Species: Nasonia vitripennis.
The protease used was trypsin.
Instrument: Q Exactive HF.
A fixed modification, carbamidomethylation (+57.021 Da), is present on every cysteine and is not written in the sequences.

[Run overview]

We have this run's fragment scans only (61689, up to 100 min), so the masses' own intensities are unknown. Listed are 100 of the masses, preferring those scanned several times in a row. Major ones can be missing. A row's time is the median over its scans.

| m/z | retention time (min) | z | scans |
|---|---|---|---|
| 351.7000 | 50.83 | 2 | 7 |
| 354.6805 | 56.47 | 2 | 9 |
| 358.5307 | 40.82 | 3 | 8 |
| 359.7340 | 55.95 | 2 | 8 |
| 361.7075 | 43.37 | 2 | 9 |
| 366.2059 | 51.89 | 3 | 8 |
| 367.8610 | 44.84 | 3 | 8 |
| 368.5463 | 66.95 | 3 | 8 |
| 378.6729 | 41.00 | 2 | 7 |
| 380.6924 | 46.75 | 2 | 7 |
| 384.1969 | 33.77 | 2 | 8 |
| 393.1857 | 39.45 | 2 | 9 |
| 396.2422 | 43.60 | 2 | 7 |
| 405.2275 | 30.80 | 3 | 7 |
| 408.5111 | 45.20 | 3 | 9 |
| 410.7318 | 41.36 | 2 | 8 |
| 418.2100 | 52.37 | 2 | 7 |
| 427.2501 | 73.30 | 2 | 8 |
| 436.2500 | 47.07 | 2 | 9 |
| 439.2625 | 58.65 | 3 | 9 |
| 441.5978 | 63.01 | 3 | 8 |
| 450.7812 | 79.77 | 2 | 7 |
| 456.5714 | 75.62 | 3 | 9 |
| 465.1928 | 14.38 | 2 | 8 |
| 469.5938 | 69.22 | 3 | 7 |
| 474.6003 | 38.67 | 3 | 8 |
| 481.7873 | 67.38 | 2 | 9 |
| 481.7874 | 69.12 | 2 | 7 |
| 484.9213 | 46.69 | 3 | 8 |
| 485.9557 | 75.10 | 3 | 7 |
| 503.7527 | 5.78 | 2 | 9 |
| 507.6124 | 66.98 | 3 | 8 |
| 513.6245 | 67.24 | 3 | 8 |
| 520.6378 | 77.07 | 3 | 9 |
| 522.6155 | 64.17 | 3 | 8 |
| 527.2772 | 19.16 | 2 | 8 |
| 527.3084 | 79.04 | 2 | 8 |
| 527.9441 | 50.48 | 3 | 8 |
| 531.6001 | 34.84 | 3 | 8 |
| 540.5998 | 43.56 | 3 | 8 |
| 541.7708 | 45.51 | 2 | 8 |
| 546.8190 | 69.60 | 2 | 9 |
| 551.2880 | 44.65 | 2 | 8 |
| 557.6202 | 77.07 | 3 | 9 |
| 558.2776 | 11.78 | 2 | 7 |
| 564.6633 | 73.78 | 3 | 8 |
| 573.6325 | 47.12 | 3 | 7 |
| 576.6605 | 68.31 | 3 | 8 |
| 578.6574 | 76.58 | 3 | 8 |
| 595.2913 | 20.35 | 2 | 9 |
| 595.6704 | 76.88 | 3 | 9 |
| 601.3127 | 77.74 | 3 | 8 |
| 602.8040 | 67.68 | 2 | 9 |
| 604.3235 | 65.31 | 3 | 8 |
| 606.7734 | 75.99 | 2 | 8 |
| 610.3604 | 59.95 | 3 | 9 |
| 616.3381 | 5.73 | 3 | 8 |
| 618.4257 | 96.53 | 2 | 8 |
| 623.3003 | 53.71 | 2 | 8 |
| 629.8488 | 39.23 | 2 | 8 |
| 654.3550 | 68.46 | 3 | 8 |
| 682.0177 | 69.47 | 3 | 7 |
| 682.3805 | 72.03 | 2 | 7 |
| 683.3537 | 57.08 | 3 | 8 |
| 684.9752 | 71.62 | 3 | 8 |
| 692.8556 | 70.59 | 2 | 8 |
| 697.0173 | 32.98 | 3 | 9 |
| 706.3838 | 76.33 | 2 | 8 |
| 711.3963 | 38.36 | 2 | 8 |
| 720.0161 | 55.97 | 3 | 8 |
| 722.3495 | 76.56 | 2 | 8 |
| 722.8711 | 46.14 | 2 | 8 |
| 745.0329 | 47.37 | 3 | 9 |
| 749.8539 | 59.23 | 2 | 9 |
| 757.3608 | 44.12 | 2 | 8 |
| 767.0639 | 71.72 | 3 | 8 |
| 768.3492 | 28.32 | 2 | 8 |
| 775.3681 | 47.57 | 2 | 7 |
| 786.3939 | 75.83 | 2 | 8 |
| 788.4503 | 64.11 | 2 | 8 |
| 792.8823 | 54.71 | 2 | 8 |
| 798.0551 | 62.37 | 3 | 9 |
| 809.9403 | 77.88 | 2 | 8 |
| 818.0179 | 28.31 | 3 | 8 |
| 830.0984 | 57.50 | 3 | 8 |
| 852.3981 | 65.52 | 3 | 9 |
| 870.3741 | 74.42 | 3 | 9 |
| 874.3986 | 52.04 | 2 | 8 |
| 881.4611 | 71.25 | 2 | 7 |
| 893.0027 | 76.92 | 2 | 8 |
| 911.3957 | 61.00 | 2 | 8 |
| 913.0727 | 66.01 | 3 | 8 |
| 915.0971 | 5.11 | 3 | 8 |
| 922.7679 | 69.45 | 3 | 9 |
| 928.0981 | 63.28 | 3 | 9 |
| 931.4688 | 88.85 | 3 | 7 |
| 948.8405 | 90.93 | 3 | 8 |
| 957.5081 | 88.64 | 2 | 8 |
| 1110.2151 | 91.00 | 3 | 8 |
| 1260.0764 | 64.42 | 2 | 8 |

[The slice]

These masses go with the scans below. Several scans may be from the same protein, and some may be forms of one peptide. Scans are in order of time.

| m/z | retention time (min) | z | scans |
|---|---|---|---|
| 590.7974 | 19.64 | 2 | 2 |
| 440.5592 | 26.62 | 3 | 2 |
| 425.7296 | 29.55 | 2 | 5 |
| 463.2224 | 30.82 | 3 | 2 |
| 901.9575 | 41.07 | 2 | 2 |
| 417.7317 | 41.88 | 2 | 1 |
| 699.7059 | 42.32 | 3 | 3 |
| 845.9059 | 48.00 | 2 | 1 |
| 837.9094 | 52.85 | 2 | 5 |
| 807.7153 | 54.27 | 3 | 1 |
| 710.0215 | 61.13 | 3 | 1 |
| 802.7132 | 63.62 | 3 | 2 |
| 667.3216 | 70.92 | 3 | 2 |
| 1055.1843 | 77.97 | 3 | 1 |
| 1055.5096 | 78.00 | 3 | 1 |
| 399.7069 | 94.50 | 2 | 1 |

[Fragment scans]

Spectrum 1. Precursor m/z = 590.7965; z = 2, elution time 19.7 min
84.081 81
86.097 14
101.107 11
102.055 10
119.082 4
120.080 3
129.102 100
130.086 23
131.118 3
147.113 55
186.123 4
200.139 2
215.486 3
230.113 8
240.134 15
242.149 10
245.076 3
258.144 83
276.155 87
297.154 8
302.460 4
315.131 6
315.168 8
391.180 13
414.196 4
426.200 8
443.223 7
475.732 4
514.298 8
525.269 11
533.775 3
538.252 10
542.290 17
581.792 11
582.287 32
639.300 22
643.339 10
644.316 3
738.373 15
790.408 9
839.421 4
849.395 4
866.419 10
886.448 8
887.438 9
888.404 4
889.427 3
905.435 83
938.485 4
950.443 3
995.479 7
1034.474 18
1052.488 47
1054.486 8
Top candidate: KGEQVTFDEK
Reliability: near certain
Annotated peaks:
84.081 81 imm K-NH3
86.097 14 ?
101.107 11 a1
102.055 10 imm E
119.082 4 ?
120.080 3 imm F
129.102 100 y1-H2O
130.086 23 y1-NH3
131.118 3 ?
147.113 55 y1
186.123 4 b2
200.139 2 ?
215.486 3 ?
230.113 8 ?
240.134 15 ?
242.149 10 ?
245.076 3 DE internal
258.144 83 y2-H2O
276.155 87 y2
297.154 8 b3-H2O
302.460 4 ?
315.131 6 GEQ internal
315.168 8 b3
391.180 13 y3
414.196 4 GEQV internal
426.200 8 b4-NH3
443.223 7 b4
475.732 4 ?
514.298 8 a5
525.269 11 b5-NH3
533.775 3 ?
538.252 10 y4
542.290 17 b5
581.792 11 precursor-H2O²⁺
582.287 32 precursor-NH3²⁺
639.300 22 y5
643.339 10 b6
644.316 3 ?
738.373 15 y6
790.408 9 b7
839.421 4 ?
849.395 4 y7-NH3
866.419 10 y7
886.448 8 ?
887.438 9 b8-H2O
888.404 4 b8-NH3
889.427 3 ?
905.435 83 b8
938.485 4 ?
950.443 3 ?
995.479 7 y8
1034.474 18 b9
1052.488 47 y9
1054.486 8 ?

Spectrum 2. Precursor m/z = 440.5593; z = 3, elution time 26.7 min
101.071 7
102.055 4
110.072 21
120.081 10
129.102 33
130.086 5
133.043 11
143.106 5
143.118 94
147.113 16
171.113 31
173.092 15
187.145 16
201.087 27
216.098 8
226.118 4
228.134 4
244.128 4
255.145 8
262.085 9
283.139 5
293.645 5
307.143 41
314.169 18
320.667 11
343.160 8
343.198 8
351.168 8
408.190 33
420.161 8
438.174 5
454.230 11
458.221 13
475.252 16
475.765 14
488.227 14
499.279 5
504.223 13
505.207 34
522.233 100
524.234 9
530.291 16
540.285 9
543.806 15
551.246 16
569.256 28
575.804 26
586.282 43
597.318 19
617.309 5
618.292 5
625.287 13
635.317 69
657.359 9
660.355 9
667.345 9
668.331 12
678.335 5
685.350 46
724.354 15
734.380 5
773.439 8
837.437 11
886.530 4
Top candidate: DKVDQVINTCK
Reliability: near certain
Annotated peaks:
101.071 7 imm Q
102.055 4 ?
110.072 21 ?
120.081 10 ?
129.102 33 y1-H2O
130.086 5 y1-NH3
133.043 11 imm C(cam)
143.106 5 ?
143.118 94 ?
147.113 16 y1
171.113 31 ?
173.092 15 ?
187.145 16 ?
201.087 27 ?
216.098 8 NT internal
226.118 4 b2-H2O
228.134 4 QV internal
244.128 4 b2
255.145 8 ?
262.085 9 TC internal
283.139 5 ?
293.645 5 b5²⁺
307.143 41 y2
314.169 18 ?
320.667 11 ?
343.160 8 VDQ internal
343.198 8 b3
351.168 8 ?
408.190 33 y3
420.161 8 ?
438.174 5 ?
454.230 11 ?
458.221 13 b4
475.252 16 ?
475.765 14 ?
488.227 14 ?
499.279 5 ?
504.223 13 y4-H2O
505.207 34 y4-NH3
522.233 100 y4
524.234 9 ?
530.291 16 ?
540.285 9 ?
543.806 15 ?
551.246 16 ?
569.256 28 b5-NH3
575.804 26 ?
586.282 43 b5
597.318 19 ?
617.309 5 y5-H2O
618.292 5 y5-NH3
625.287 13 ?
635.317 69 y5
657.359 9 a6
660.355 9 ?
667.345 9 b6-H2O
668.331 12 ?
678.335 5 ?
685.350 46 b6
724.354 15 ?
734.380 5 y6
773.439 8 ?
837.437 11 ?
886.530 4 ?
Apparently also in the isolation window: AVAELLVHHGM(ox)K/3 at m/z 440.91, with b2 (171.113); y3 (351.168); y4 (488.227); y5 (625.287); y6 (724.354); y7 (837.437)

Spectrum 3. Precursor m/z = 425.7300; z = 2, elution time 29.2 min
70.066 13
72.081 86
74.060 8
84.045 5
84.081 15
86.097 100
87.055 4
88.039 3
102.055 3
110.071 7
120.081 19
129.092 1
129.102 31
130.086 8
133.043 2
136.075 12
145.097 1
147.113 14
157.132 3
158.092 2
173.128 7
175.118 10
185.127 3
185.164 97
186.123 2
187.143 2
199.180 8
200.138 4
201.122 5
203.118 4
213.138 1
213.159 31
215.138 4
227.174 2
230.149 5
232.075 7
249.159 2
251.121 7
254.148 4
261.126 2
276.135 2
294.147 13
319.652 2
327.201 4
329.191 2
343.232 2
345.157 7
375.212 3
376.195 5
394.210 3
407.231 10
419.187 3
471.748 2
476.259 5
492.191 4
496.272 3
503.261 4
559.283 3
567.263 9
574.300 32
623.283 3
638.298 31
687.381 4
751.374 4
Top candidate: VLACLM(ox)K
Reliability: near certain
Annotated peaks:
70.066 13 ?
72.081 86 imm V
74.060 8 ?
84.045 5 ?
84.081 15 imm K-NH3
86.097 100 imm L/I
87.055 4 ?
88.039 3 ?
102.055 3 ?
110.071 7 ?
120.081 19 ?
129.092 1 ?
129.102 31 y1-H2O
130.086 8 y1-NH3
133.043 2 imm C(cam)
136.075 12 ?
145.097 1 ?
147.113 14 y1
157.132 3 LA-CO internal
158.092 2 ?
173.128 7 ?
175.118 10 ?
185.127 3 LA internal
185.164 97 a2
186.123 2 ?
187.143 2 ?
199.180 8 ?
200.138 4 ?
201.122 5 ?
203.118 4 ?
213.138 1 ?
213.159 31 b2
215.138 4 ?
227.174 2 ?
230.149 5 y2-CH4SO
232.075 7 AC internal
249.159 2 ?
251.121 7 ?
254.148 4 ?
261.126 2 LM(ox) internal
276.135 2 y2-H2O
294.147 13 y2
319.652 2 y5²⁺
327.201 4 ?
329.191 2 ?
343.232 2 y3-CH4SO
345.157 7 LAC internal
375.212 3 ?
376.195 5 y6²⁺
394.210 3 ?
407.231 10 y3
419.187 3 ?
471.748 2 ?
476.259 5 ?
492.191 4 ACLM(ox) internal
496.272 3 ?
503.261 4 y4-CH4SO
559.283 3 ?
567.263 9 y4
574.300 32 y5-CH4SO
623.283 3 ?
638.298 31 y5
687.381 4 y6-CH4SO
751.374 4 y6

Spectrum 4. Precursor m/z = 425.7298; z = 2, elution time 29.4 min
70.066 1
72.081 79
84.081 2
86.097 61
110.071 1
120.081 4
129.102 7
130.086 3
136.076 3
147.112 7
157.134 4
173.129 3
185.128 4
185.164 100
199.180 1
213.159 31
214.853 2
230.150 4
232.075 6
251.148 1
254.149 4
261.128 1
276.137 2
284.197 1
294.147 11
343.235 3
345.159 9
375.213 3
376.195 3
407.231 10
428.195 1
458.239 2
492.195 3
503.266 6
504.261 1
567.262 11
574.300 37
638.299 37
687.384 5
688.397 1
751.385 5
The same precursor as scan 3 and at about the same time. Shared peaks include that scan's b2, y1, y2, y3, y4, y5, y6 and y6²⁺.
Top candidate: VLACLM(ox)K
Reliability: near certain
Annotated peaks:
70.066 1 ?
72.081 79 imm V
84.081 2 imm K-NH3
86.097 61 imm L/I
110.071 1 ?
120.081 4 ?
129.102 7 y1-H2O
130.086 3 y1-NH3
136.076 3 ?
147.112 7 y1
157.134 4 LA-CO internal
173.129 3 ?
185.128 4 LA internal
185.164 100 a2
199.180 1 ?
213.159 31 b2
214.853 2 ?
230.150 4 y2-CH4SO
232.075 6 AC internal
251.148 1 ?
254.149 4 ?
261.128 1 LM(ox) internal
276.137 2 y2-H2O
284.197 1 b3
294.147 11 y2
343.235 3 y3-CH4SO
345.159 9 LAC internal
375.213 3 ?
376.195 3 y6²⁺
407.231 10 y3
428.195 1 ?
458.239 2 LACL internal
492.195 3 ACLM(ox) internal
503.266 6 y4-CH4SO
504.261 1 ?
567.262 11 y4
574.300 37 y5-CH4SO
638.299 37 y5
687.384 5 y6-CH4SO
688.397 1 ?
751.385 5 y6

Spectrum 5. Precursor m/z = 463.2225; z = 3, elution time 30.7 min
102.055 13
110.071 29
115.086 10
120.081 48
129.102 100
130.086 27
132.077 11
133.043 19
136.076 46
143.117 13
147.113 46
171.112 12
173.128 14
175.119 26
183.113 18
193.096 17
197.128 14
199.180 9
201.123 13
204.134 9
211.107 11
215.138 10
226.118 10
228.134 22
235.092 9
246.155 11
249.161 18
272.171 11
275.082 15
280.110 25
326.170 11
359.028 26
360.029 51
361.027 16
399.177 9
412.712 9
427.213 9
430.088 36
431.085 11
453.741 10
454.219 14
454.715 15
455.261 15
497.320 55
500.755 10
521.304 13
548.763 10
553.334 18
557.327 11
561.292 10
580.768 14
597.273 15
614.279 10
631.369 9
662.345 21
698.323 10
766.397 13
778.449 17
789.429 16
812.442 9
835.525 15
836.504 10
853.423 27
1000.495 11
Top candidate: LNCFSACM(ox)LKK
Reliability: near certain
Annotated peaks:
102.055 13 ?
110.071 29 ?
115.086 10 ?
120.081 48 imm F
129.102 100 y1-H2O
130.086 27 y1-NH3
132.077 11 ?
133.043 19 imm C(cam)
136.076 46 ?
143.117 13 ?
147.113 46 y1
171.112 12 ?
173.128 14 ?
175.119 26 ?
183.113 18 ?
193.096 17 ?
197.128 14 ?
199.180 9 ?
201.123 13 ?
204.134 9 ?
211.107 11 b2-NH3
215.138 10 ?
226.118 10 ?
228.134 22 b2
235.092 9 ?
246.155 11 ?
249.161 18 ?
272.171 11 ?
275.082 15 ?
280.110 25 ?
326.170 11 ?
359.028 26 ?
360.029 51 ?
361.027 16 ?
399.177 9 ?
412.712 9 ?
427.213 9 y7²⁺
430.088 36 ?
431.085 11 ?
453.741 10 ?
454.219 14 ?
454.715 15 ?
455.261 15 ?
497.320 55 ?
500.755 10 y8²⁺
521.304 13 ?
548.763 10 y9-CH4SO²⁺
553.334 18 ?
557.327 11 ?
561.292 10 ?
580.768 14 y9²⁺
597.273 15 ?
614.279 10 ?
631.369 9 ?
662.345 21 ?
698.323 10 ?
766.397 13 y6
778.449 17 ?
789.429 16 y7-CH4SO
812.442 9 ?
835.525 15 ?
836.504 10 ?
853.423 27 y7
1000.495 11 y8

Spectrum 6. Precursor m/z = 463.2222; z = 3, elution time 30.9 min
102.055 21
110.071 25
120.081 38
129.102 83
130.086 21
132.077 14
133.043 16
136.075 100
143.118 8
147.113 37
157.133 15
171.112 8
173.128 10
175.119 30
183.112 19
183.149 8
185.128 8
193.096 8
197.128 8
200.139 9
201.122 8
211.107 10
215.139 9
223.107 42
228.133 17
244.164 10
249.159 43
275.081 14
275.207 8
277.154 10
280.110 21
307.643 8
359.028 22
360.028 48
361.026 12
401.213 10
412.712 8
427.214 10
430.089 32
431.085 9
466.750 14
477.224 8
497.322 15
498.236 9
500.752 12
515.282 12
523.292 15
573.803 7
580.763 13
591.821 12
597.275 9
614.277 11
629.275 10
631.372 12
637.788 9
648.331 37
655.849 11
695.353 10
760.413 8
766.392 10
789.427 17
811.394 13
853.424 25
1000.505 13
Same precursor as scan 5 and at about the same time. Shared peaks include scan 5's b2, y1, y6, y7, y7²⁺, y8, y8²⁺ and y9²⁺.
Top candidate: LNCFSACM(ox)LKK
Reliability: near certain
Annotated peaks:
102.055 21 ?
110.071 25 ?
120.081 38 imm F
129.102 83 y1-H2O
130.086 21 y1-NH3
132.077 14 ?
133.043 16 imm C(cam)
136.075 100 ?
143.118 8 ?
147.113 37 y1
157.133 15 ?
171.112 8 ?
173.128 10 ?
175.119 30 ?
183.112 19 ?
183.149 8 ?
185.128 8 ?
193.096 8 ?
197.128 8 ?
200.139 9 a2
201.122 8 ?
211.107 10 b2-NH3
215.139 9 ?
223.107 42 ?
228.133 17 b2
244.164 10 ?
249.159 43 ?
275.081 14 ?
275.207 8 y2
277.154 10 ?
280.110 21 ?
307.643 8 ?
359.028 22 ?
360.028 48 ?
361.026 12 ?
401.213 10 ?
412.712 8 ?
427.214 10 y7²⁺
430.089 32 ?
431.085 9 ?
466.750 14 ?
477.224 8 ?
497.322 15 ?
498.236 9 ?
500.752 12 y8²⁺
515.282 12 ?
523.292 15 ?
573.803 7 ?
580.763 13 y9²⁺
591.821 12 ?
597.275 9 ?
614.277 11 ?
629.275 10 y10-NH3²⁺
631.372 12 ?
637.788 9 y10²⁺
648.331 37 ?
655.849 11 ?
695.353 10 y5
760.413 8 ?
766.392 10 y6
789.427 17 y7-CH4SO
811.394 13 ?
853.424 25 y7
1000.505 13 y8

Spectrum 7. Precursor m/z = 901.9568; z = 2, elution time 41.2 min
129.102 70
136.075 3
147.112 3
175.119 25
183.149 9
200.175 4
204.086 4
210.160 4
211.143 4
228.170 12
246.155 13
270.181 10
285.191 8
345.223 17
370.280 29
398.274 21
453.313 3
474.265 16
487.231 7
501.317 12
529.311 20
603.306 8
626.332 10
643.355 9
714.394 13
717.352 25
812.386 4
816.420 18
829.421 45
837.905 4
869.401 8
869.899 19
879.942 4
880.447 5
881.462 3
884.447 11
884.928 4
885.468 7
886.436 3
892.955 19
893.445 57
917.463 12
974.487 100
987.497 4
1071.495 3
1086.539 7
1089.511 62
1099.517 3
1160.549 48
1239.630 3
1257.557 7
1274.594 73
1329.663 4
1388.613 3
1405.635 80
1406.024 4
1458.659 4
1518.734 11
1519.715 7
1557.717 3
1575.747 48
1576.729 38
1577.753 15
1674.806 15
Top candidate: KVGIMNADGTVNEEVAR
Reliability: near certain
Annotated peaks:
129.102 70 ?
136.075 3 ?
147.112 3 ?
175.119 25 y1
183.149 9 ?
200.175 4 a2
204.086 4 ?
210.160 4 b2-H2O
211.143 4 b2-NH3
228.170 12 b2
246.155 13 y2
270.181 10 VGI internal
285.191 8 b3
345.223 17 y3
370.280 29 a4
398.274 21 b4
453.313 3 ?
474.265 16 y4
487.231 7 ?
501.317 12 a5
529.311 20 b5
603.306 8 y5
626.332 10 b6-NH3
643.355 9 b6
714.394 13 b7
717.352 25 y6
812.386 4 b8-NH3
816.420 18 y7
829.421 45 b8
837.905 4 y16²⁺
869.401 8 ?
869.899 19 ?
879.942 4 ?
880.447 5 ?
881.462 3 ?
884.447 11 ?
884.928 4 ?
885.468 7 ?
886.436 3 b9
892.955 19 precursor-H2O²⁺
893.445 57 precursor-NH3²⁺
917.463 12 y8
974.487 100 y9
987.497 4 b10
1071.495 3 y10-H2O
1086.539 7 ?
1089.511 62 y10
1099.517 3 ?
1160.549 48 y11
1239.630 3 ?
1257.557 7 y12-NH3
1274.594 73 y12
1329.663 4 ?
1388.613 3 y13-NH3
1405.635 80 y13
1406.024 4 ?
1458.659 4 ?
1518.734 11 y14
1519.715 7 ?
1557.717 3 y15-H2O
1575.747 48 y15
1576.729 38 ?
1577.753 15 ?
1674.806 15 y16

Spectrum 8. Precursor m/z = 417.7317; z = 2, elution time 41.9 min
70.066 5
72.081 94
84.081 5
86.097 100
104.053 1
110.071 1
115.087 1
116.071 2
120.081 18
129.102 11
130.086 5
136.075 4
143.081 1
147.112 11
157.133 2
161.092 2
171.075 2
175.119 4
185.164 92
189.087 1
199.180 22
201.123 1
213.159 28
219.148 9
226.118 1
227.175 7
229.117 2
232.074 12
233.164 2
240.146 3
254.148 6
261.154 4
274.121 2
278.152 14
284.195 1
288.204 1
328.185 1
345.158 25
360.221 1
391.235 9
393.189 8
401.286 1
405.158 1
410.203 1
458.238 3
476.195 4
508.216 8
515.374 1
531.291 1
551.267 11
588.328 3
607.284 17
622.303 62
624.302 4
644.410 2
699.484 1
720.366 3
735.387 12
Against scan 4, this peptide measures about 16.00 Da lighter. Recurring here: that scan's b2, b3 and y1. Shifted by that mass: scan 4's y2 to 278.152, y3 to 391.235, y4 to 551.267, y5 to 622.303, y6 to 735.387.
Top candidate: VLACLMK
Reliability: near certain
Annotated peaks:
70.066 5 ?
72.081 94 imm V
84.081 5 imm K-NH3
86.097 100 imm L/I
104.053 1 imm M
110.071 1 ?
115.087 1 ?
116.071 2 ?
120.081 18 ?
129.102 11 y1-H2O
130.086 5 y1-NH3
136.075 4 ?
143.081 1 ?
147.112 11 y1
157.133 2 ?
161.092 2 ?
171.075 2 ?
175.119 4 ?
185.164 92 a2
189.087 1 ?
199.180 22 ?
201.123 1 ?
213.159 28 b2
219.148 9 ?
226.118 1 ?
227.175 7 ?
229.117 2 ?
232.074 12 AC internal
233.164 2 ?
240.146 3 ?
254.148 6 ?
261.154 4 ?
274.121 2 CL internal
278.152 14 y2
284.195 1 b3
288.204 1 ?
328.185 1 ?
345.158 25 LAC internal
360.221 1 ?
391.235 9 y3
393.189 8 ?
401.286 1 ?
405.158 1 CLM internal
410.203 1 ?
458.238 3 LACL internal
476.195 4 ACLM internal
508.216 8 ?
515.374 1 ?
531.291 1 ?
551.267 11 y4
588.328 3 ?
607.284 17 ?
622.303 62 y5
624.302 4 ?
644.410 2 ?
699.484 1 ?
720.366 3 ?
735.387 12 y6

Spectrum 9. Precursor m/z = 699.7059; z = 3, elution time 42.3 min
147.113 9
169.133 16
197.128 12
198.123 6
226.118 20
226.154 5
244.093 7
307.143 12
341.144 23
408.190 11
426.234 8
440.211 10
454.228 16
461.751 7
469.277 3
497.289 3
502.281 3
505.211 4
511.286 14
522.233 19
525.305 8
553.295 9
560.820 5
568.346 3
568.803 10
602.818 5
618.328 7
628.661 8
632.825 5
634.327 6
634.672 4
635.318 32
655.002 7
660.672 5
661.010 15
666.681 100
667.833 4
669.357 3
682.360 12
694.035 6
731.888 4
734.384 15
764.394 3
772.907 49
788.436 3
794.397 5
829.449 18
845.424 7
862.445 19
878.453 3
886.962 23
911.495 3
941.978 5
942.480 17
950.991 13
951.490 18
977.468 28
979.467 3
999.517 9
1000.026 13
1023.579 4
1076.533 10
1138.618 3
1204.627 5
Relative to scan 2, the neutral mass is about 777.44 Da heavier. The peaks in common include that scan's y1, y2, y3, y4, y5 and y6. Shifted by that mass, divided by the ion's charge: that scan's b5²⁺ to 682.360 (b12²⁺ here).
Top candidate: VPQDLPKDKVDQVINTCK
Reliability: near certain
Annotated peaks:
147.113 9 y1
169.133 16 a2
197.128 12 b2
198.123 6 PQ-CO internal
226.118 20 PQ internal
226.154 5 PK internal
244.093 7 QD internal
307.143 12 y2
341.144 23 PQD internal
408.190 11 y3
426.234 8 ?
440.211 10 b4
454.228 16 PQDL internal
461.751 7 ?
469.277 3 PKDK internal
497.289 3 ?
502.281 3 b9-H2O²⁺
505.211 4 y4-NH3
511.286 14 b9²⁺
522.233 19 y4
525.305 8 a5
553.295 9 b5
560.820 5 b10²⁺
568.346 3 PKDKV internal
568.803 10 ?
602.818 5 y10²⁺
618.328 7 b11²⁺
628.661 8 ?
632.825 5 ?
634.327 6 y16³⁺
634.672 4 ?
635.318 32 y5
655.002 7 ?
660.672 5 ?
661.010 15 ?
666.681 100 y17³⁺
667.833 4 ?
669.357 3 ?
682.360 12 b12²⁺
694.035 6 precursor-NH3³⁺
731.888 4 b13²⁺
734.384 15 y6
764.394 3 y13-NH3²⁺
772.907 49 y13²⁺
788.436 3 b14²⁺
794.397 5 ?
829.449 18 y14²⁺
845.424 7 y7-NH3
862.445 19 y7
878.453 3 y15-NH3²⁺
886.962 23 y15²⁺
911.495 3 ?
941.978 5 y16-H2O²⁺
942.480 17 y16-NH3²⁺
950.991 13 y16²⁺
951.490 18 y16²⁺ isotope
977.468 28 y8
979.467 3 ?
999.517 9 y17²⁺
1000.026 13 y17²⁺ isotope
1023.579 4 ?
1076.533 10 y9
1138.618 3 ?
1204.627 5 y10

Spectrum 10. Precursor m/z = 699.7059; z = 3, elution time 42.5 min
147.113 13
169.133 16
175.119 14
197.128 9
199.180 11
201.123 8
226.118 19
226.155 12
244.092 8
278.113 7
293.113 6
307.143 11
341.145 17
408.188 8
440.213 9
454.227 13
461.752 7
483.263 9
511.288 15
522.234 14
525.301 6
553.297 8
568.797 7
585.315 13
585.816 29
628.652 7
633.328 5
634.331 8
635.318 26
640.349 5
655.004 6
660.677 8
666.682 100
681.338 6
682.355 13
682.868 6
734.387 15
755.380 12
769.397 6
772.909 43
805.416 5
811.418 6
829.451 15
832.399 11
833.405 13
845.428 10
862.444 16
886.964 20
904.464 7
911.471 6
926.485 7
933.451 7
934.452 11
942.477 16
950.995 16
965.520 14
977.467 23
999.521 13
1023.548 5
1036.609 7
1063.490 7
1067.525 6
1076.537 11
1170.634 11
The same precursor as scan 9 and at about the same time. The peaks in common include that scan's y9, y13²⁺, y14²⁺, y15²⁺, y16²⁺, y16³⁺, y17²⁺ and y17³⁺.
Top candidate: VPQDLPKDKVDQVINTCK
Reliability: near certain
Annotated peaks:
147.113 13 y1
169.133 16 a2
175.119 14 ?
197.128 9 b2
199.180 11 ?
201.123 8 ?
226.118 19 PQ internal
226.155 12 PK internal
244.092 8 QD internal
278.113 7 ?
293.113 6 ?
307.143 11 y2
341.145 17 PQD internal
408.188 8 y3
440.213 9 b4
454.227 13 PQDL internal
461.752 7 ?
483.263 9 ?
511.288 15 b9²⁺
522.234 14 y4
525.301 6 a5
553.297 8 b5
568.797 7 ?
585.315 13 ?
585.816 29 ?
628.652 7 ?
633.328 5 b6-NH3
634.331 8 y16³⁺
635.318 26 y5
640.349 5 ?
655.004 6 ?
660.677 8 ?
666.682 100 y17³⁺
681.338 6 ?
682.355 13 b12²⁺
682.868 6 ?
734.387 15 y6
755.380 12 ?
769.397 6 ?
772.909 43 y13²⁺
805.416 5 ?
811.418 6 ?
829.451 15 y14²⁺
832.399 11 ?
833.405 13 ?
845.428 10 y7-NH3
862.444 16 y7
886.964 20 y15²⁺
904.464 7 ?
911.471 6 ?
926.485 7 ?
933.451 7 ?
934.452 11 ?
942.477 16 y16-NH3²⁺
950.995 16 y16²⁺
965.520 14 ?
977.467 23 y8
999.521 13 y17²⁺
1023.548 5 ?
1036.609 7 ?
1063.490 7 ?
1067.525 6 ?
1076.537 11 y9
1170.634 11 ?

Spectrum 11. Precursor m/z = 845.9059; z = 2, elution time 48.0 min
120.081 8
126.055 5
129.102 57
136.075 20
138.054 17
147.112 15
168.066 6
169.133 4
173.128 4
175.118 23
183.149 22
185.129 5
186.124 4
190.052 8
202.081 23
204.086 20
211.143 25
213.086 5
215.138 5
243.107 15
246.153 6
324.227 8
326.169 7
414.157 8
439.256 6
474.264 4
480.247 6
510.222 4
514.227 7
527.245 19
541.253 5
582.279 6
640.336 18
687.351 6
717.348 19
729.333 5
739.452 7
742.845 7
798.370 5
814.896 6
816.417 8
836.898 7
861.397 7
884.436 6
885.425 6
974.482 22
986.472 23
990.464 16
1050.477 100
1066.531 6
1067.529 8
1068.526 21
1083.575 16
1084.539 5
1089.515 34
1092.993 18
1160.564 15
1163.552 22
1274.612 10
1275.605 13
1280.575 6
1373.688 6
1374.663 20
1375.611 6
Relative to scan 7, the neutral mass is about 112.10 Da lighter. Shared peaks include scan 7's y2, y4, y6, y7, y9, y10, y11 and y12.
Top candidate: VGIM(ox)NADGTVNEEVAR
Reliability: near certain
Annotated peaks:
120.081 8 ?
126.055 5 ?
129.102 57 a2
136.075 20 ?
138.054 17 ?
147.112 15 ?
168.066 6 ?
169.133 4 ?
173.128 4 ?
175.118 23 y1
183.149 22 ?
185.129 5 ?
186.124 4 ?
190.052 8 ?
202.081 23 ?
204.086 20 ?
211.143 25 ?
213.086 5 ?
215.138 5 ?
243.107 15 ?
246.153 6 y2
324.227 8 ?
326.169 7 ?
414.157 8 ?
439.256 6 ?
474.264 4 y4
480.247 6 ?
510.222 4 ?
514.227 7 b5-NH3
527.245 19 ?
541.253 5 ?
582.279 6 ?
640.336 18 ?
687.351 6 ?
717.348 19 y6
729.333 5 ?
739.452 7 ?
742.845 7 ?
798.370 5 ?
814.896 6 ?
816.417 8 y7
836.898 7 precursor-H2O²⁺
861.397 7 ?
884.436 6 ?
885.425 6 ?
974.482 22 y9
986.472 23 ?
990.464 16 ?
1050.477 100 ?
1066.531 6 ?
1067.529 8 ?
1068.526 21 ?
1083.575 16 ?
1084.539 5 ?
1089.515 34 y10
1092.993 18 ?
1160.564 15 y11
1163.552 22 ?
1274.612 10 y12
1275.605 13 y12 isotope
1280.575 6 ?
1373.688 6 ?
1374.663 20 ?
1375.611 6 ?

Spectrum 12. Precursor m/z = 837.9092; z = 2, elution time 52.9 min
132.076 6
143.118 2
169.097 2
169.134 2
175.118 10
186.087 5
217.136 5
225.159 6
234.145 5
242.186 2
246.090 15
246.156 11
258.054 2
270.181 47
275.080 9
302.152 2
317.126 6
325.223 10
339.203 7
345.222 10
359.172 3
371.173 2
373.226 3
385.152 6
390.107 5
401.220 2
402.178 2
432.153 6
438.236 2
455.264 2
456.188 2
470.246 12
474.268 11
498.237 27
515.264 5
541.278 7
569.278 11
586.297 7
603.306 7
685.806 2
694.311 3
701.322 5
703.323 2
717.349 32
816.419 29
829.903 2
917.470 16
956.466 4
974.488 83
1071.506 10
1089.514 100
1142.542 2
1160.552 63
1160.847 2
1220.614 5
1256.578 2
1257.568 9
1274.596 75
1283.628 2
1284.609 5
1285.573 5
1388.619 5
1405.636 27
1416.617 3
Relative to scan 11, this peptide measures about 15.99 Da lighter. Shared peaks include scan 11's y2, y4, y6, y7, y9, y10, y11 and y12.
Top candidate: VGIMNADGTVNEEVAR
Reliability: near certain
Annotated peaks:
132.076 6 ?
143.118 2 ?
169.097 2 ?
169.134 2 ?
175.118 10 y1
186.087 5 NA internal
217.136 5 ?
225.159 6 ?
234.145 5 ?
242.186 2 a3
246.090 15 MN internal
246.156 11 y2
258.054 2 ?
270.181 47 b3
275.080 9 ?
302.152 2 GIM internal
317.126 6 MNA internal
325.223 10 ?
339.203 7 ?
345.222 10 y3
359.172 3 IMN internal
371.173 2 ?
373.226 3 a4
385.152 6 ?
390.107 5 ?
401.220 2 b4
402.178 2 ?
432.153 6 MNAD internal
438.236 2 ?
455.264 2 ?
456.188 2 ?
470.246 12 ?
474.268 11 y4
498.237 27 b5-NH3
515.264 5 b5
541.278 7 ?
569.278 11 b6-NH3
586.297 7 b6
603.306 7 y5
685.806 2 ?
694.311 3 y13-H2O²⁺
701.322 5 b7
703.323 2 y13²⁺
717.349 32 y6
816.419 29 y7
829.903 2 ?
917.470 16 y8
956.466 4 y9-H2O
974.488 83 y9
1071.506 10 y10-H2O
1089.514 100 y10
1142.542 2 y11-H2O
1160.552 63 y11
1160.847 2 ?
1220.614 5 ?
1256.578 2 y12-H2O
1257.568 9 y12-NH3
1274.596 75 y12
1283.628 2 ?
1284.609 5 ?
1285.573 5 ?
1388.619 5 y13-NH3
1405.636 27 y13
1416.617 3 ?

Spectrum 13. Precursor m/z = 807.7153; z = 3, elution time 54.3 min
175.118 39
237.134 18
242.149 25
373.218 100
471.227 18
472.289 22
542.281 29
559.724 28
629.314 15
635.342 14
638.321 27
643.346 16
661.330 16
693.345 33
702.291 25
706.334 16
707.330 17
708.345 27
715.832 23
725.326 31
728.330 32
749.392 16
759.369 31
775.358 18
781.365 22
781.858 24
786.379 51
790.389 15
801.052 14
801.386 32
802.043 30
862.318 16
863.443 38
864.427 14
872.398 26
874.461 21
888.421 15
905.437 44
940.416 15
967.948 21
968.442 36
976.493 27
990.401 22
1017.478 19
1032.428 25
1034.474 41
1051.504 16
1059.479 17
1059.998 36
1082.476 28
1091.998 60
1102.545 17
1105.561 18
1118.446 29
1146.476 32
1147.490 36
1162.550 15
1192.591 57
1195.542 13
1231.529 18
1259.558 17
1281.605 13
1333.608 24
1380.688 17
Against scan 1, this peptide measures about 1240.55 Da heavier. The peaks in common include scan 1's b6, b8 and b9.
Top candidate: KGEQVTFDEKLNCFSACM(ox)LK
Reliability: very likely
Annotated peaks:
175.118 39 ?
237.134 18 ?
242.149 25 ?
373.218 100 ?
471.227 18 ?
472.289 22 ?
542.281 29 ?
559.724 28 ?
629.314 15 ?
635.342 14 ?
638.321 27 b11²⁺
643.346 16 b6
661.330 16 y6-CH4SO
693.345 33 ?
702.291 25 ?
706.334 16 ?
707.330 17 y6-H2O
708.345 27 ?
715.832 23 ?
725.326 31 y6
728.330 32 ?
749.392 16 ?
759.369 31 ?
775.358 18 b13²⁺
781.365 22 ?
781.858 24 ?
786.379 51 precursor-CH4SO³⁺
790.389 15 ?
801.052 14 ?
801.386 32 ?
802.043 30 precursor-NH3³⁺
862.318 16 ?
863.443 38 ?
864.427 14 ?
872.398 26 y7
874.461 21 ?
888.421 15 b8-NH3
905.437 44 b8
940.416 15 y15²⁺
967.948 21 ?
968.442 36 ?
976.493 27 ?
990.401 22 ?
1017.478 19 ?
1032.428 25 y8
1034.474 41 b9
1051.504 16 ?
1059.479 17 ?
1059.998 36 ?
1082.476 28 y9-CH4SO
1091.998 60 ?
1102.545 17 ?
1105.561 18 ?
1118.446 29 ?
1146.476 32 y9
1147.490 36 ?
1162.550 15 ?
1192.591 57 ?
1195.542 13 ?
1231.529 18 ?
1259.558 17 y10
1281.605 13 ?
1333.608 24 ?
1380.688 17 ?
Apparently also in the isolation window: NRAEACCQQLSELNNYVPTR/3 at m/z 808.38, with y1 (175.118); y3 (373.218); b4 (471.227); y4 (472.289); y6 (749.392); y9 (1105.561); b9 (1118.446); y10 (1192.591); b10 (1231.529)

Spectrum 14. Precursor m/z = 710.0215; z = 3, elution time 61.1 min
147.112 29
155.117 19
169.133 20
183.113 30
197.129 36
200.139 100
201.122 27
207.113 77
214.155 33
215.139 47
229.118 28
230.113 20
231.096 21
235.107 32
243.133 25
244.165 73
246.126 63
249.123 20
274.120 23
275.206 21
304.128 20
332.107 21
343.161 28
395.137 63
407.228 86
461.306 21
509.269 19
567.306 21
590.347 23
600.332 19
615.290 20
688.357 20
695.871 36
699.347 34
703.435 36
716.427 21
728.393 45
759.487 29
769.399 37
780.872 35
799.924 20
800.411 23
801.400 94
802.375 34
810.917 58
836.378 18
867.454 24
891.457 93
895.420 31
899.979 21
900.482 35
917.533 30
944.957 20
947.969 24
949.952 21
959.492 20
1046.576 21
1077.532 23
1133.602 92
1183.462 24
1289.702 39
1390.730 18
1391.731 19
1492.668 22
Top candidate: YACITETGVSEDVIESVKK
Reliability: near certain
Annotated peaks:
147.112 29 y1
155.117 19 ?
169.133 20 ?
183.113 30 ?
197.129 36 ?
200.139 100 ?
201.122 27 ?
207.113 77 a2
214.155 33 ?
215.139 47 ?
229.118 28 ?
230.113 20 ?
231.096 21 ?
235.107 32 b2
243.133 25 ?
244.165 73 ?
246.126 63 ?
249.123 20 ?
274.120 23 ?
275.206 21 y2
304.128 20 ?
332.107 21 SED internal
343.161 28 ?
395.137 63 b3
407.228 86 ?
461.306 21 y4
509.269 19 ?
567.306 21 y10²⁺
590.347 23 y5
600.332 19 ?
615.290 20 ?
688.357 20 ?
695.871 36 y13²⁺
699.347 34 ?
703.435 36 y6
716.427 21 ?
728.393 45 ?
759.487 29 ?
769.399 37 ?
780.872 35 ?
799.924 20 ?
800.411 23 ?
801.400 94 ?
802.375 34 ?
810.917 58 y15²⁺
836.378 18 ?
867.454 24 y16²⁺
891.457 93 ?
895.420 31 ?
899.979 21 ?
900.482 35 ?
917.533 30 y8
944.957 20 ?
947.969 24 ?
949.952 21 ?
959.492 20 ?
1046.576 21 y9
1077.532 23 ?
1133.602 92 y10
1183.462 24 ?
1289.702 39 y12
1390.730 18 y13
1391.731 19 y13 isotope
1492.668 22 ?

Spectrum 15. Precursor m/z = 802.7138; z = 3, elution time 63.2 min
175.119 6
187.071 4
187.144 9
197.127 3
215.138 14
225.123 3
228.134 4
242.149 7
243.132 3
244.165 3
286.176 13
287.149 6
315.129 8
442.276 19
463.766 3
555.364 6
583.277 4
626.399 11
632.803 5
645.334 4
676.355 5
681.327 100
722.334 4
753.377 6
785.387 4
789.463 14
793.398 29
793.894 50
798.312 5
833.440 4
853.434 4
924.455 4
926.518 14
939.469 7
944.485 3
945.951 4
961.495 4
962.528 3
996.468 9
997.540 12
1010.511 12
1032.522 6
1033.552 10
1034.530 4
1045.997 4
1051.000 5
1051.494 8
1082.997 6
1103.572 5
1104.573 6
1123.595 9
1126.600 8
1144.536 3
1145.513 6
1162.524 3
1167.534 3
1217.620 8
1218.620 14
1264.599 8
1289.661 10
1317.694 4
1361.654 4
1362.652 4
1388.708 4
Top candidate: GEQVTFDEKLNCFSACMLKK with an M+1 precursor
Reliability: toss-up
Annotated peaks:
175.119 6 ?
187.071 4 b2
187.144 9 ?
197.127 3 ?
215.138 14 ?
225.123 3 ?
228.134 4 ?
242.149 7 ?
243.132 3 ?
244.165 3 ?
286.176 13 ?
287.149 6 ?
315.129 8 b3
442.276 19 ?
463.766 3 ?
555.364 6 ?
583.277 4 ?
626.399 11 ?
632.803 5 ?
645.334 4 ?
676.355 5 ?
681.327 100 ?
722.334 4 ?
753.377 6 ?
785.387 4 ?
789.463 14 ?
793.398 29 ?
793.894 50 ?
798.312 5 ?
833.440 4 ?
853.434 4 ?
924.455 4 ?
926.518 14 ?
939.469 7 ?
944.485 3 ?
945.951 4 y15²⁺
961.495 4 ?
962.528 3 ?
996.468 9 y16²⁺
997.540 12 ?
1010.511 12 ?
1032.522 6 ?
1033.552 10 ?
1034.530 4 ?
1045.997 4 y17²⁺
1051.000 5 ?
1051.494 8 ?
1082.997 6 ?
1103.572 5 ?
1104.573 6 ?
1123.595 9 ?
1126.600 8 ?
1144.536 3 y9
1145.513 6 ?
1162.524 3 ?
1167.534 3 ?
1217.620 8 ?
1218.620 14 ?
1264.599 8 ?
1289.661 10 ?
1317.694 4 ?
1361.654 4 ?
1362.652 4 ?
1388.708 4 ?

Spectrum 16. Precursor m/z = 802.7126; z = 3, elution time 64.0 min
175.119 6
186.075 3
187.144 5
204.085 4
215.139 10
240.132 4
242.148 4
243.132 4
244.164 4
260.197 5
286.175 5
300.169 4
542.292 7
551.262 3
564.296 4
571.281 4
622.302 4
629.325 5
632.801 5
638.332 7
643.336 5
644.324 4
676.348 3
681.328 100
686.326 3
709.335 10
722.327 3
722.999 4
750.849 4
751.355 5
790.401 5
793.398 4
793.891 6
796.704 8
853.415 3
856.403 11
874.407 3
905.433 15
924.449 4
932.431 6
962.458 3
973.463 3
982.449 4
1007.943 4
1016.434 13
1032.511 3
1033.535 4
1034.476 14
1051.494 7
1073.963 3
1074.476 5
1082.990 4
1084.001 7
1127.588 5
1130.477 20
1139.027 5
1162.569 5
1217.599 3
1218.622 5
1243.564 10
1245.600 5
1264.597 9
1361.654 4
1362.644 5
Top candidate: KGEQVTFDEKLNCFSACMLK with an M+1 precursor
Reliability: near certain
Annotated peaks:
175.119 6 ?
186.075 3 ?
187.144 5 ?
204.085 4 ?
215.139 10 ?
240.132 4 ?
242.148 4 ?
243.132 4 ?
244.164 4 ?
260.197 5 y2
286.175 5 ?
300.169 4 ?
542.292 7 b5
551.262 3 y4
564.296 4 ?
571.281 4 ?
622.302 4 y5
629.325 5 b11-H2O²⁺
632.801 5 ?
638.332 7 b11²⁺
643.336 5 b6
644.324 4 ?
676.348 3 ?
681.328 100 ?
686.326 3 y11²⁺
709.335 10 y6
722.327 3 ?
722.999 4 ?
750.849 4 y12²⁺
751.355 5 y12²⁺ isotope
790.401 5 b7
793.398 4 ?
793.891 6 ?
796.704 8 precursor-NH3³⁺
853.415 3 ?
856.403 11 y7
874.407 3 ?
905.433 15 b8
924.449 4 ?
932.431 6 y15²⁺
962.458 3 ?
973.463 3 y16-NH3²⁺
982.449 4 ?
1007.943 4 b17²⁺
1016.434 13 y8
1032.511 3 ?
1033.535 4 ?
1034.476 14 b9
1051.494 7 ?
1073.963 3 ?
1074.476 5 ?
1082.990 4 ?
1084.001 7 ?
1127.588 5 ?
1130.477 20 y9
1139.027 5 y19²⁺
1162.569 5 b10
1217.599 3 ?
1218.622 5 ?
1243.564 10 y10
1245.600 5 ?
1264.597 9 ?
1361.654 4 ?
1362.644 5 ?

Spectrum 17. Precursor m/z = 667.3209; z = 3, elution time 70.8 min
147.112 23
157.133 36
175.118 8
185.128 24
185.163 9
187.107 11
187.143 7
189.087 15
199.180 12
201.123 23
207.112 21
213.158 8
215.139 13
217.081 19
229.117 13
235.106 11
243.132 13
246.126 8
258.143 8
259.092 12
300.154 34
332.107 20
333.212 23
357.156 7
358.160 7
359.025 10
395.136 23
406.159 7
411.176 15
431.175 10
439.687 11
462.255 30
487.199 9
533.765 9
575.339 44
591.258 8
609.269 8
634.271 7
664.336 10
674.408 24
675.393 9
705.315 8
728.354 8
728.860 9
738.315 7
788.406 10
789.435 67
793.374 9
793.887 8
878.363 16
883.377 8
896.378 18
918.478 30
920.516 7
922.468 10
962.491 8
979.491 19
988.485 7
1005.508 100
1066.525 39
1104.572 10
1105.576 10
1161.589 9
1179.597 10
Compared with scan 14, the neutral mass is about 128.10 Da lighter. Recurring here: scan 14's b2, b3 and y1. Moved by the same mass: scan 14's y4 to 333.212 (y3 here), y5 to 462.255 (y4 here), y6 to 575.339 (y5 here), y8 to 789.435 (y7 here), y9 to 918.478 (y8 here).
Top candidate: YACITETGVSEDVIESVK
Reliability: near certain
Annotated peaks:
147.112 23 y1
157.133 36 ?
175.118 8 ?
185.128 24 ?
185.163 9 VI-CO internal
187.107 11 VS internal
187.143 7 IT-CO internal
189.087 15 SE-CO internal
199.180 12 ?
201.123 23 ?
207.112 21 a2
213.158 8 VI internal
215.139 13 IT internal
217.081 19 SE internal
229.117 13 ?
235.106 11 b2
243.132 13 IE internal
246.126 8 ?
258.143 8 TGV internal
259.092 12 ?
300.154 34 ?
332.107 20 SED internal
333.212 23 y3
357.156 7 ?
358.160 7 ?
359.025 10 ?
395.136 23 b3
406.159 7 ?
411.176 15 ?
431.175 10 VSED internal
439.687 11 ?
462.255 30 y4
487.199 9 ?
533.765 9 ?
575.339 44 y5
591.258 8 b5-H2O
609.269 8 b5
634.271 7 ?
664.336 10 ?
674.408 24 y6
675.393 9 ?
705.315 8 ?
728.354 8 ?
728.860 9 ?
738.315 7 b6
788.406 10 ?
789.435 67 y7
793.374 9 ?
793.887 8 ?
878.363 16 b8-H2O
883.377 8 ?
896.378 18 b8
918.478 30 y8
920.516 7 ?
922.468 10 ?
962.491 8 ?
979.491 19 ?
988.485 7 y9-NH3
1005.508 100 y9
1066.525 39 ?
1104.572 10 y10
1105.576 10 y10 isotope
1161.589 9 y11
1179.597 10 ?
Apparently also in the isolation window: LADLEEFISGPNHADIQK/3 at m/z 666.34, with b2 (185.128); b3 (300.154); y8 (922.468); y9 (979.491); y10 (1066.525)

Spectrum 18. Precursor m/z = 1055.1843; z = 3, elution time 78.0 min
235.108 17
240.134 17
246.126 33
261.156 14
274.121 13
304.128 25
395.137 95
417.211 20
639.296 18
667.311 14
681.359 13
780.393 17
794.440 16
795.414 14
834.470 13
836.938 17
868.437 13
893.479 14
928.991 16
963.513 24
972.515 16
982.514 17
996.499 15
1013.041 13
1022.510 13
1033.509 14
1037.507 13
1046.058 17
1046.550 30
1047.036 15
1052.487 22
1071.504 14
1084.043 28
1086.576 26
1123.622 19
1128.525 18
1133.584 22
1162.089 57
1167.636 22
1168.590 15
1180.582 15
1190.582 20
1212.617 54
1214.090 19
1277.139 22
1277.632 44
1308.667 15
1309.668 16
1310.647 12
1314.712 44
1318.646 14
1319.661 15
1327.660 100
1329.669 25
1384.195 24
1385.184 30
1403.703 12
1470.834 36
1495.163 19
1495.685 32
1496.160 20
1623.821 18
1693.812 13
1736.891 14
Top candidate: YACITETGVSEDVIESVKKGEQVTFDEK with an M+2 precursor
Reliability: near certain
Annotated peaks:
235.108 17 b2
240.134 17 ?
246.126 33 ?
261.156 14 ?
274.121 13 ?
304.128 25 ?
395.137 95 b3
417.211 20 ?
639.296 18 y5
667.311 14 ?
681.359 13 ?
780.393 17 ?
794.440 16 ?
795.414 14 ?
834.470 13 ?
836.938 17 ?
868.437 13 ?
893.479 14 ?
928.991 16 ?
963.513 24 ?
972.515 16 ?
982.514 17 ?
996.499 15 ?
1013.041 13 ?
1022.510 13 ?
1033.509 14 ?
1037.507 13 ?
1046.058 17 ?
1046.550 30 ?
1047.036 15 ?
1052.487 22 y9
1071.504 14 ?
1084.043 28 b20²⁺
1086.576 26 ?
1123.622 19 ?
1128.525 18 ?
1133.584 22 y20²⁺
1162.089 57 y21²⁺
1167.636 22 ?
1168.590 15 ?
1180.582 15 y10
1190.582 20 ?
1212.617 54 y22²⁺
1214.090 19 ?
1277.139 22 y23²⁺
1277.632 44 y23²⁺ isotope
1308.667 15 y11
1309.668 16 y11 isotope
1310.647 12 ?
1314.712 44 ?
1318.646 14 y24-H2O²⁺
1319.661 15 ?
1327.660 100 y24²⁺
1329.669 25 ?
1384.195 24 y25²⁺
1385.184 30 ?
1403.703 12 ?
1470.834 36 ?
1495.163 19 ?
1495.685 32 ?
1496.160 20 ?
1623.821 18 y14
1693.812 13 ?
1736.891 14 y15

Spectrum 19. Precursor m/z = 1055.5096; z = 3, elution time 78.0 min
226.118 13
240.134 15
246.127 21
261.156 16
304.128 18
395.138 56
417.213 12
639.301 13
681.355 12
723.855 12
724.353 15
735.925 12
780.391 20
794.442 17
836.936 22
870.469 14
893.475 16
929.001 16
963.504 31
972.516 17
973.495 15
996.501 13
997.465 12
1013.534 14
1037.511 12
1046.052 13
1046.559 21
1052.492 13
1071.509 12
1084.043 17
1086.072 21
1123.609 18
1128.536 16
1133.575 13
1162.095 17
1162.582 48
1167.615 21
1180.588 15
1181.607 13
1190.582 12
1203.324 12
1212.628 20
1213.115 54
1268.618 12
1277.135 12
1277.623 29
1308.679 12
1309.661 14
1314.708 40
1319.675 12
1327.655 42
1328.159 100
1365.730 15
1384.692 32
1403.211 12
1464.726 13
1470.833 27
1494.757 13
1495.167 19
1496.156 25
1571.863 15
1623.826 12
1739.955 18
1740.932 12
Top candidate: YACITETGVSEDVIESVKKGEQVTFDEK with an M+3 precursor
Reliability: very likely
Annotated peaks:
226.118 13 ?
240.134 15 ?
246.127 21 ?
261.156 16 ?
304.128 18 ?
395.138 56 b3
417.213 12 ?
639.301 13 y5
681.355 12 ?
723.855 12 ?
724.353 15 ?
735.925 12 ?
780.391 20 ?
794.442 17 ?
836.936 22 ?
870.469 14 ?
893.475 16 ?
929.001 16 ?
963.504 31 ?
972.516 17 ?
973.495 15 ?
996.501 13 ?
997.465 12 ?
1013.534 14 ?
1037.511 12 ?
1046.052 13 ?
1046.559 21 ?
1052.492 13 y9
1071.509 12 ?
1084.043 17 b20²⁺
1086.072 21 ?
1123.609 18 ?
1128.536 16 ?
1133.575 13 y20²⁺
1162.095 17 y21²⁺
1162.582 48 y10-H2O
1167.615 21 ?
1180.588 15 y10
1181.607 13 ?
1190.582 12 ?
1203.324 12 ?
1212.628 20 y22²⁺
1213.115 54 ?
1268.618 12 y23-NH3²⁺
1277.135 12 y23²⁺
1277.623 29 ?
1308.679 12 y11
1309.661 14 ?
1314.708 40 ?
1319.675 12 ?
1327.655 42 y24²⁺
1328.159 100 y24²⁺ isotope
1365.730 15 ?
1384.692 32 ?
1403.211 12 ?
1464.726 13 ?
1470.833 27 ?
1494.757 13 y13
1495.167 19 ?
1496.156 25 ?
1571.863 15 ?
1623.826 12 y14
1739.955 18 ?
1740.932 12 ?

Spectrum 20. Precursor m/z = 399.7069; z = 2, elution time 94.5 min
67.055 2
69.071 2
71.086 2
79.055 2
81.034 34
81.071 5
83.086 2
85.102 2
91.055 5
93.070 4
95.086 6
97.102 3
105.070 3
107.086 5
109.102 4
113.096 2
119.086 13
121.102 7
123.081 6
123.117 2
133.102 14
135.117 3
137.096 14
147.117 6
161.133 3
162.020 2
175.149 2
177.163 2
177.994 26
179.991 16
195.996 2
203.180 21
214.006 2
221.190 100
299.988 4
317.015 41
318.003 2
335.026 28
Top candidate: no confident match

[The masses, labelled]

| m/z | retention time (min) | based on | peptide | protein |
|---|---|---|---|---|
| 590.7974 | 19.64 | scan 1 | KGEQVTFDEK | OBP18 |
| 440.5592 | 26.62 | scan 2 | DKVDQVINTCK | OBP18 |
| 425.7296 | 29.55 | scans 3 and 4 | VLACLM(ox)K | OBP18 |
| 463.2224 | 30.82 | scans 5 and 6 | LNCFSACM(ox)LKK | OBP18 |
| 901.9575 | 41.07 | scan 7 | KVGIMNADGTVNEEVAR | OBP18 |
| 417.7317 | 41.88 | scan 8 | VLACLMK | OBP18 |
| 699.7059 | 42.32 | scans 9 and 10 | VPQDLPKDKVDQVINTCK | OBP18 |
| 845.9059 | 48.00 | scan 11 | VGIM(ox)NADGTVNEEVAR | OBP18 |
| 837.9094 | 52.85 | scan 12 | VGIMNADGTVNEEVAR | OBP18 |
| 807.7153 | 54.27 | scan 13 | KGEQVTFDEKLNCFSACM(ox)LK | OBP18 |
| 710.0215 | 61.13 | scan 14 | YACITETGVSEDVIESVKK | OBP18 |
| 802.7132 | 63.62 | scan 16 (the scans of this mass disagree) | KGEQVTFDEKLNCFSACMLK with an M+1 precursor | OBP18 |
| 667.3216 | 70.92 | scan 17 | YACITETGVSEDVIESVK | OBP18 |
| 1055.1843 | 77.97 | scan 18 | YACITETGVSEDVIESVKKGEQVTFDEK with an M+2 precursor | OBP18 |
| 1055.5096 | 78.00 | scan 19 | YACITETGVSEDVIESVKKGEQVTFDEK with an M+3 precursor | OBP18 |
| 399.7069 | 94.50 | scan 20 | unknown | - |

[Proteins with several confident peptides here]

- Scans 1, 2, 3, 4, 5, 6, 7, 8, 9, 10, 11, 12, 13, 14, 16, 17, 18 and 19: 11 peptides of Putative odorant binding protein 18 (OBP18, G8B1M3). These scans cover residues 32-86, 89-106 and 120-126 of its 134 residues. Scan 15 may belong here too.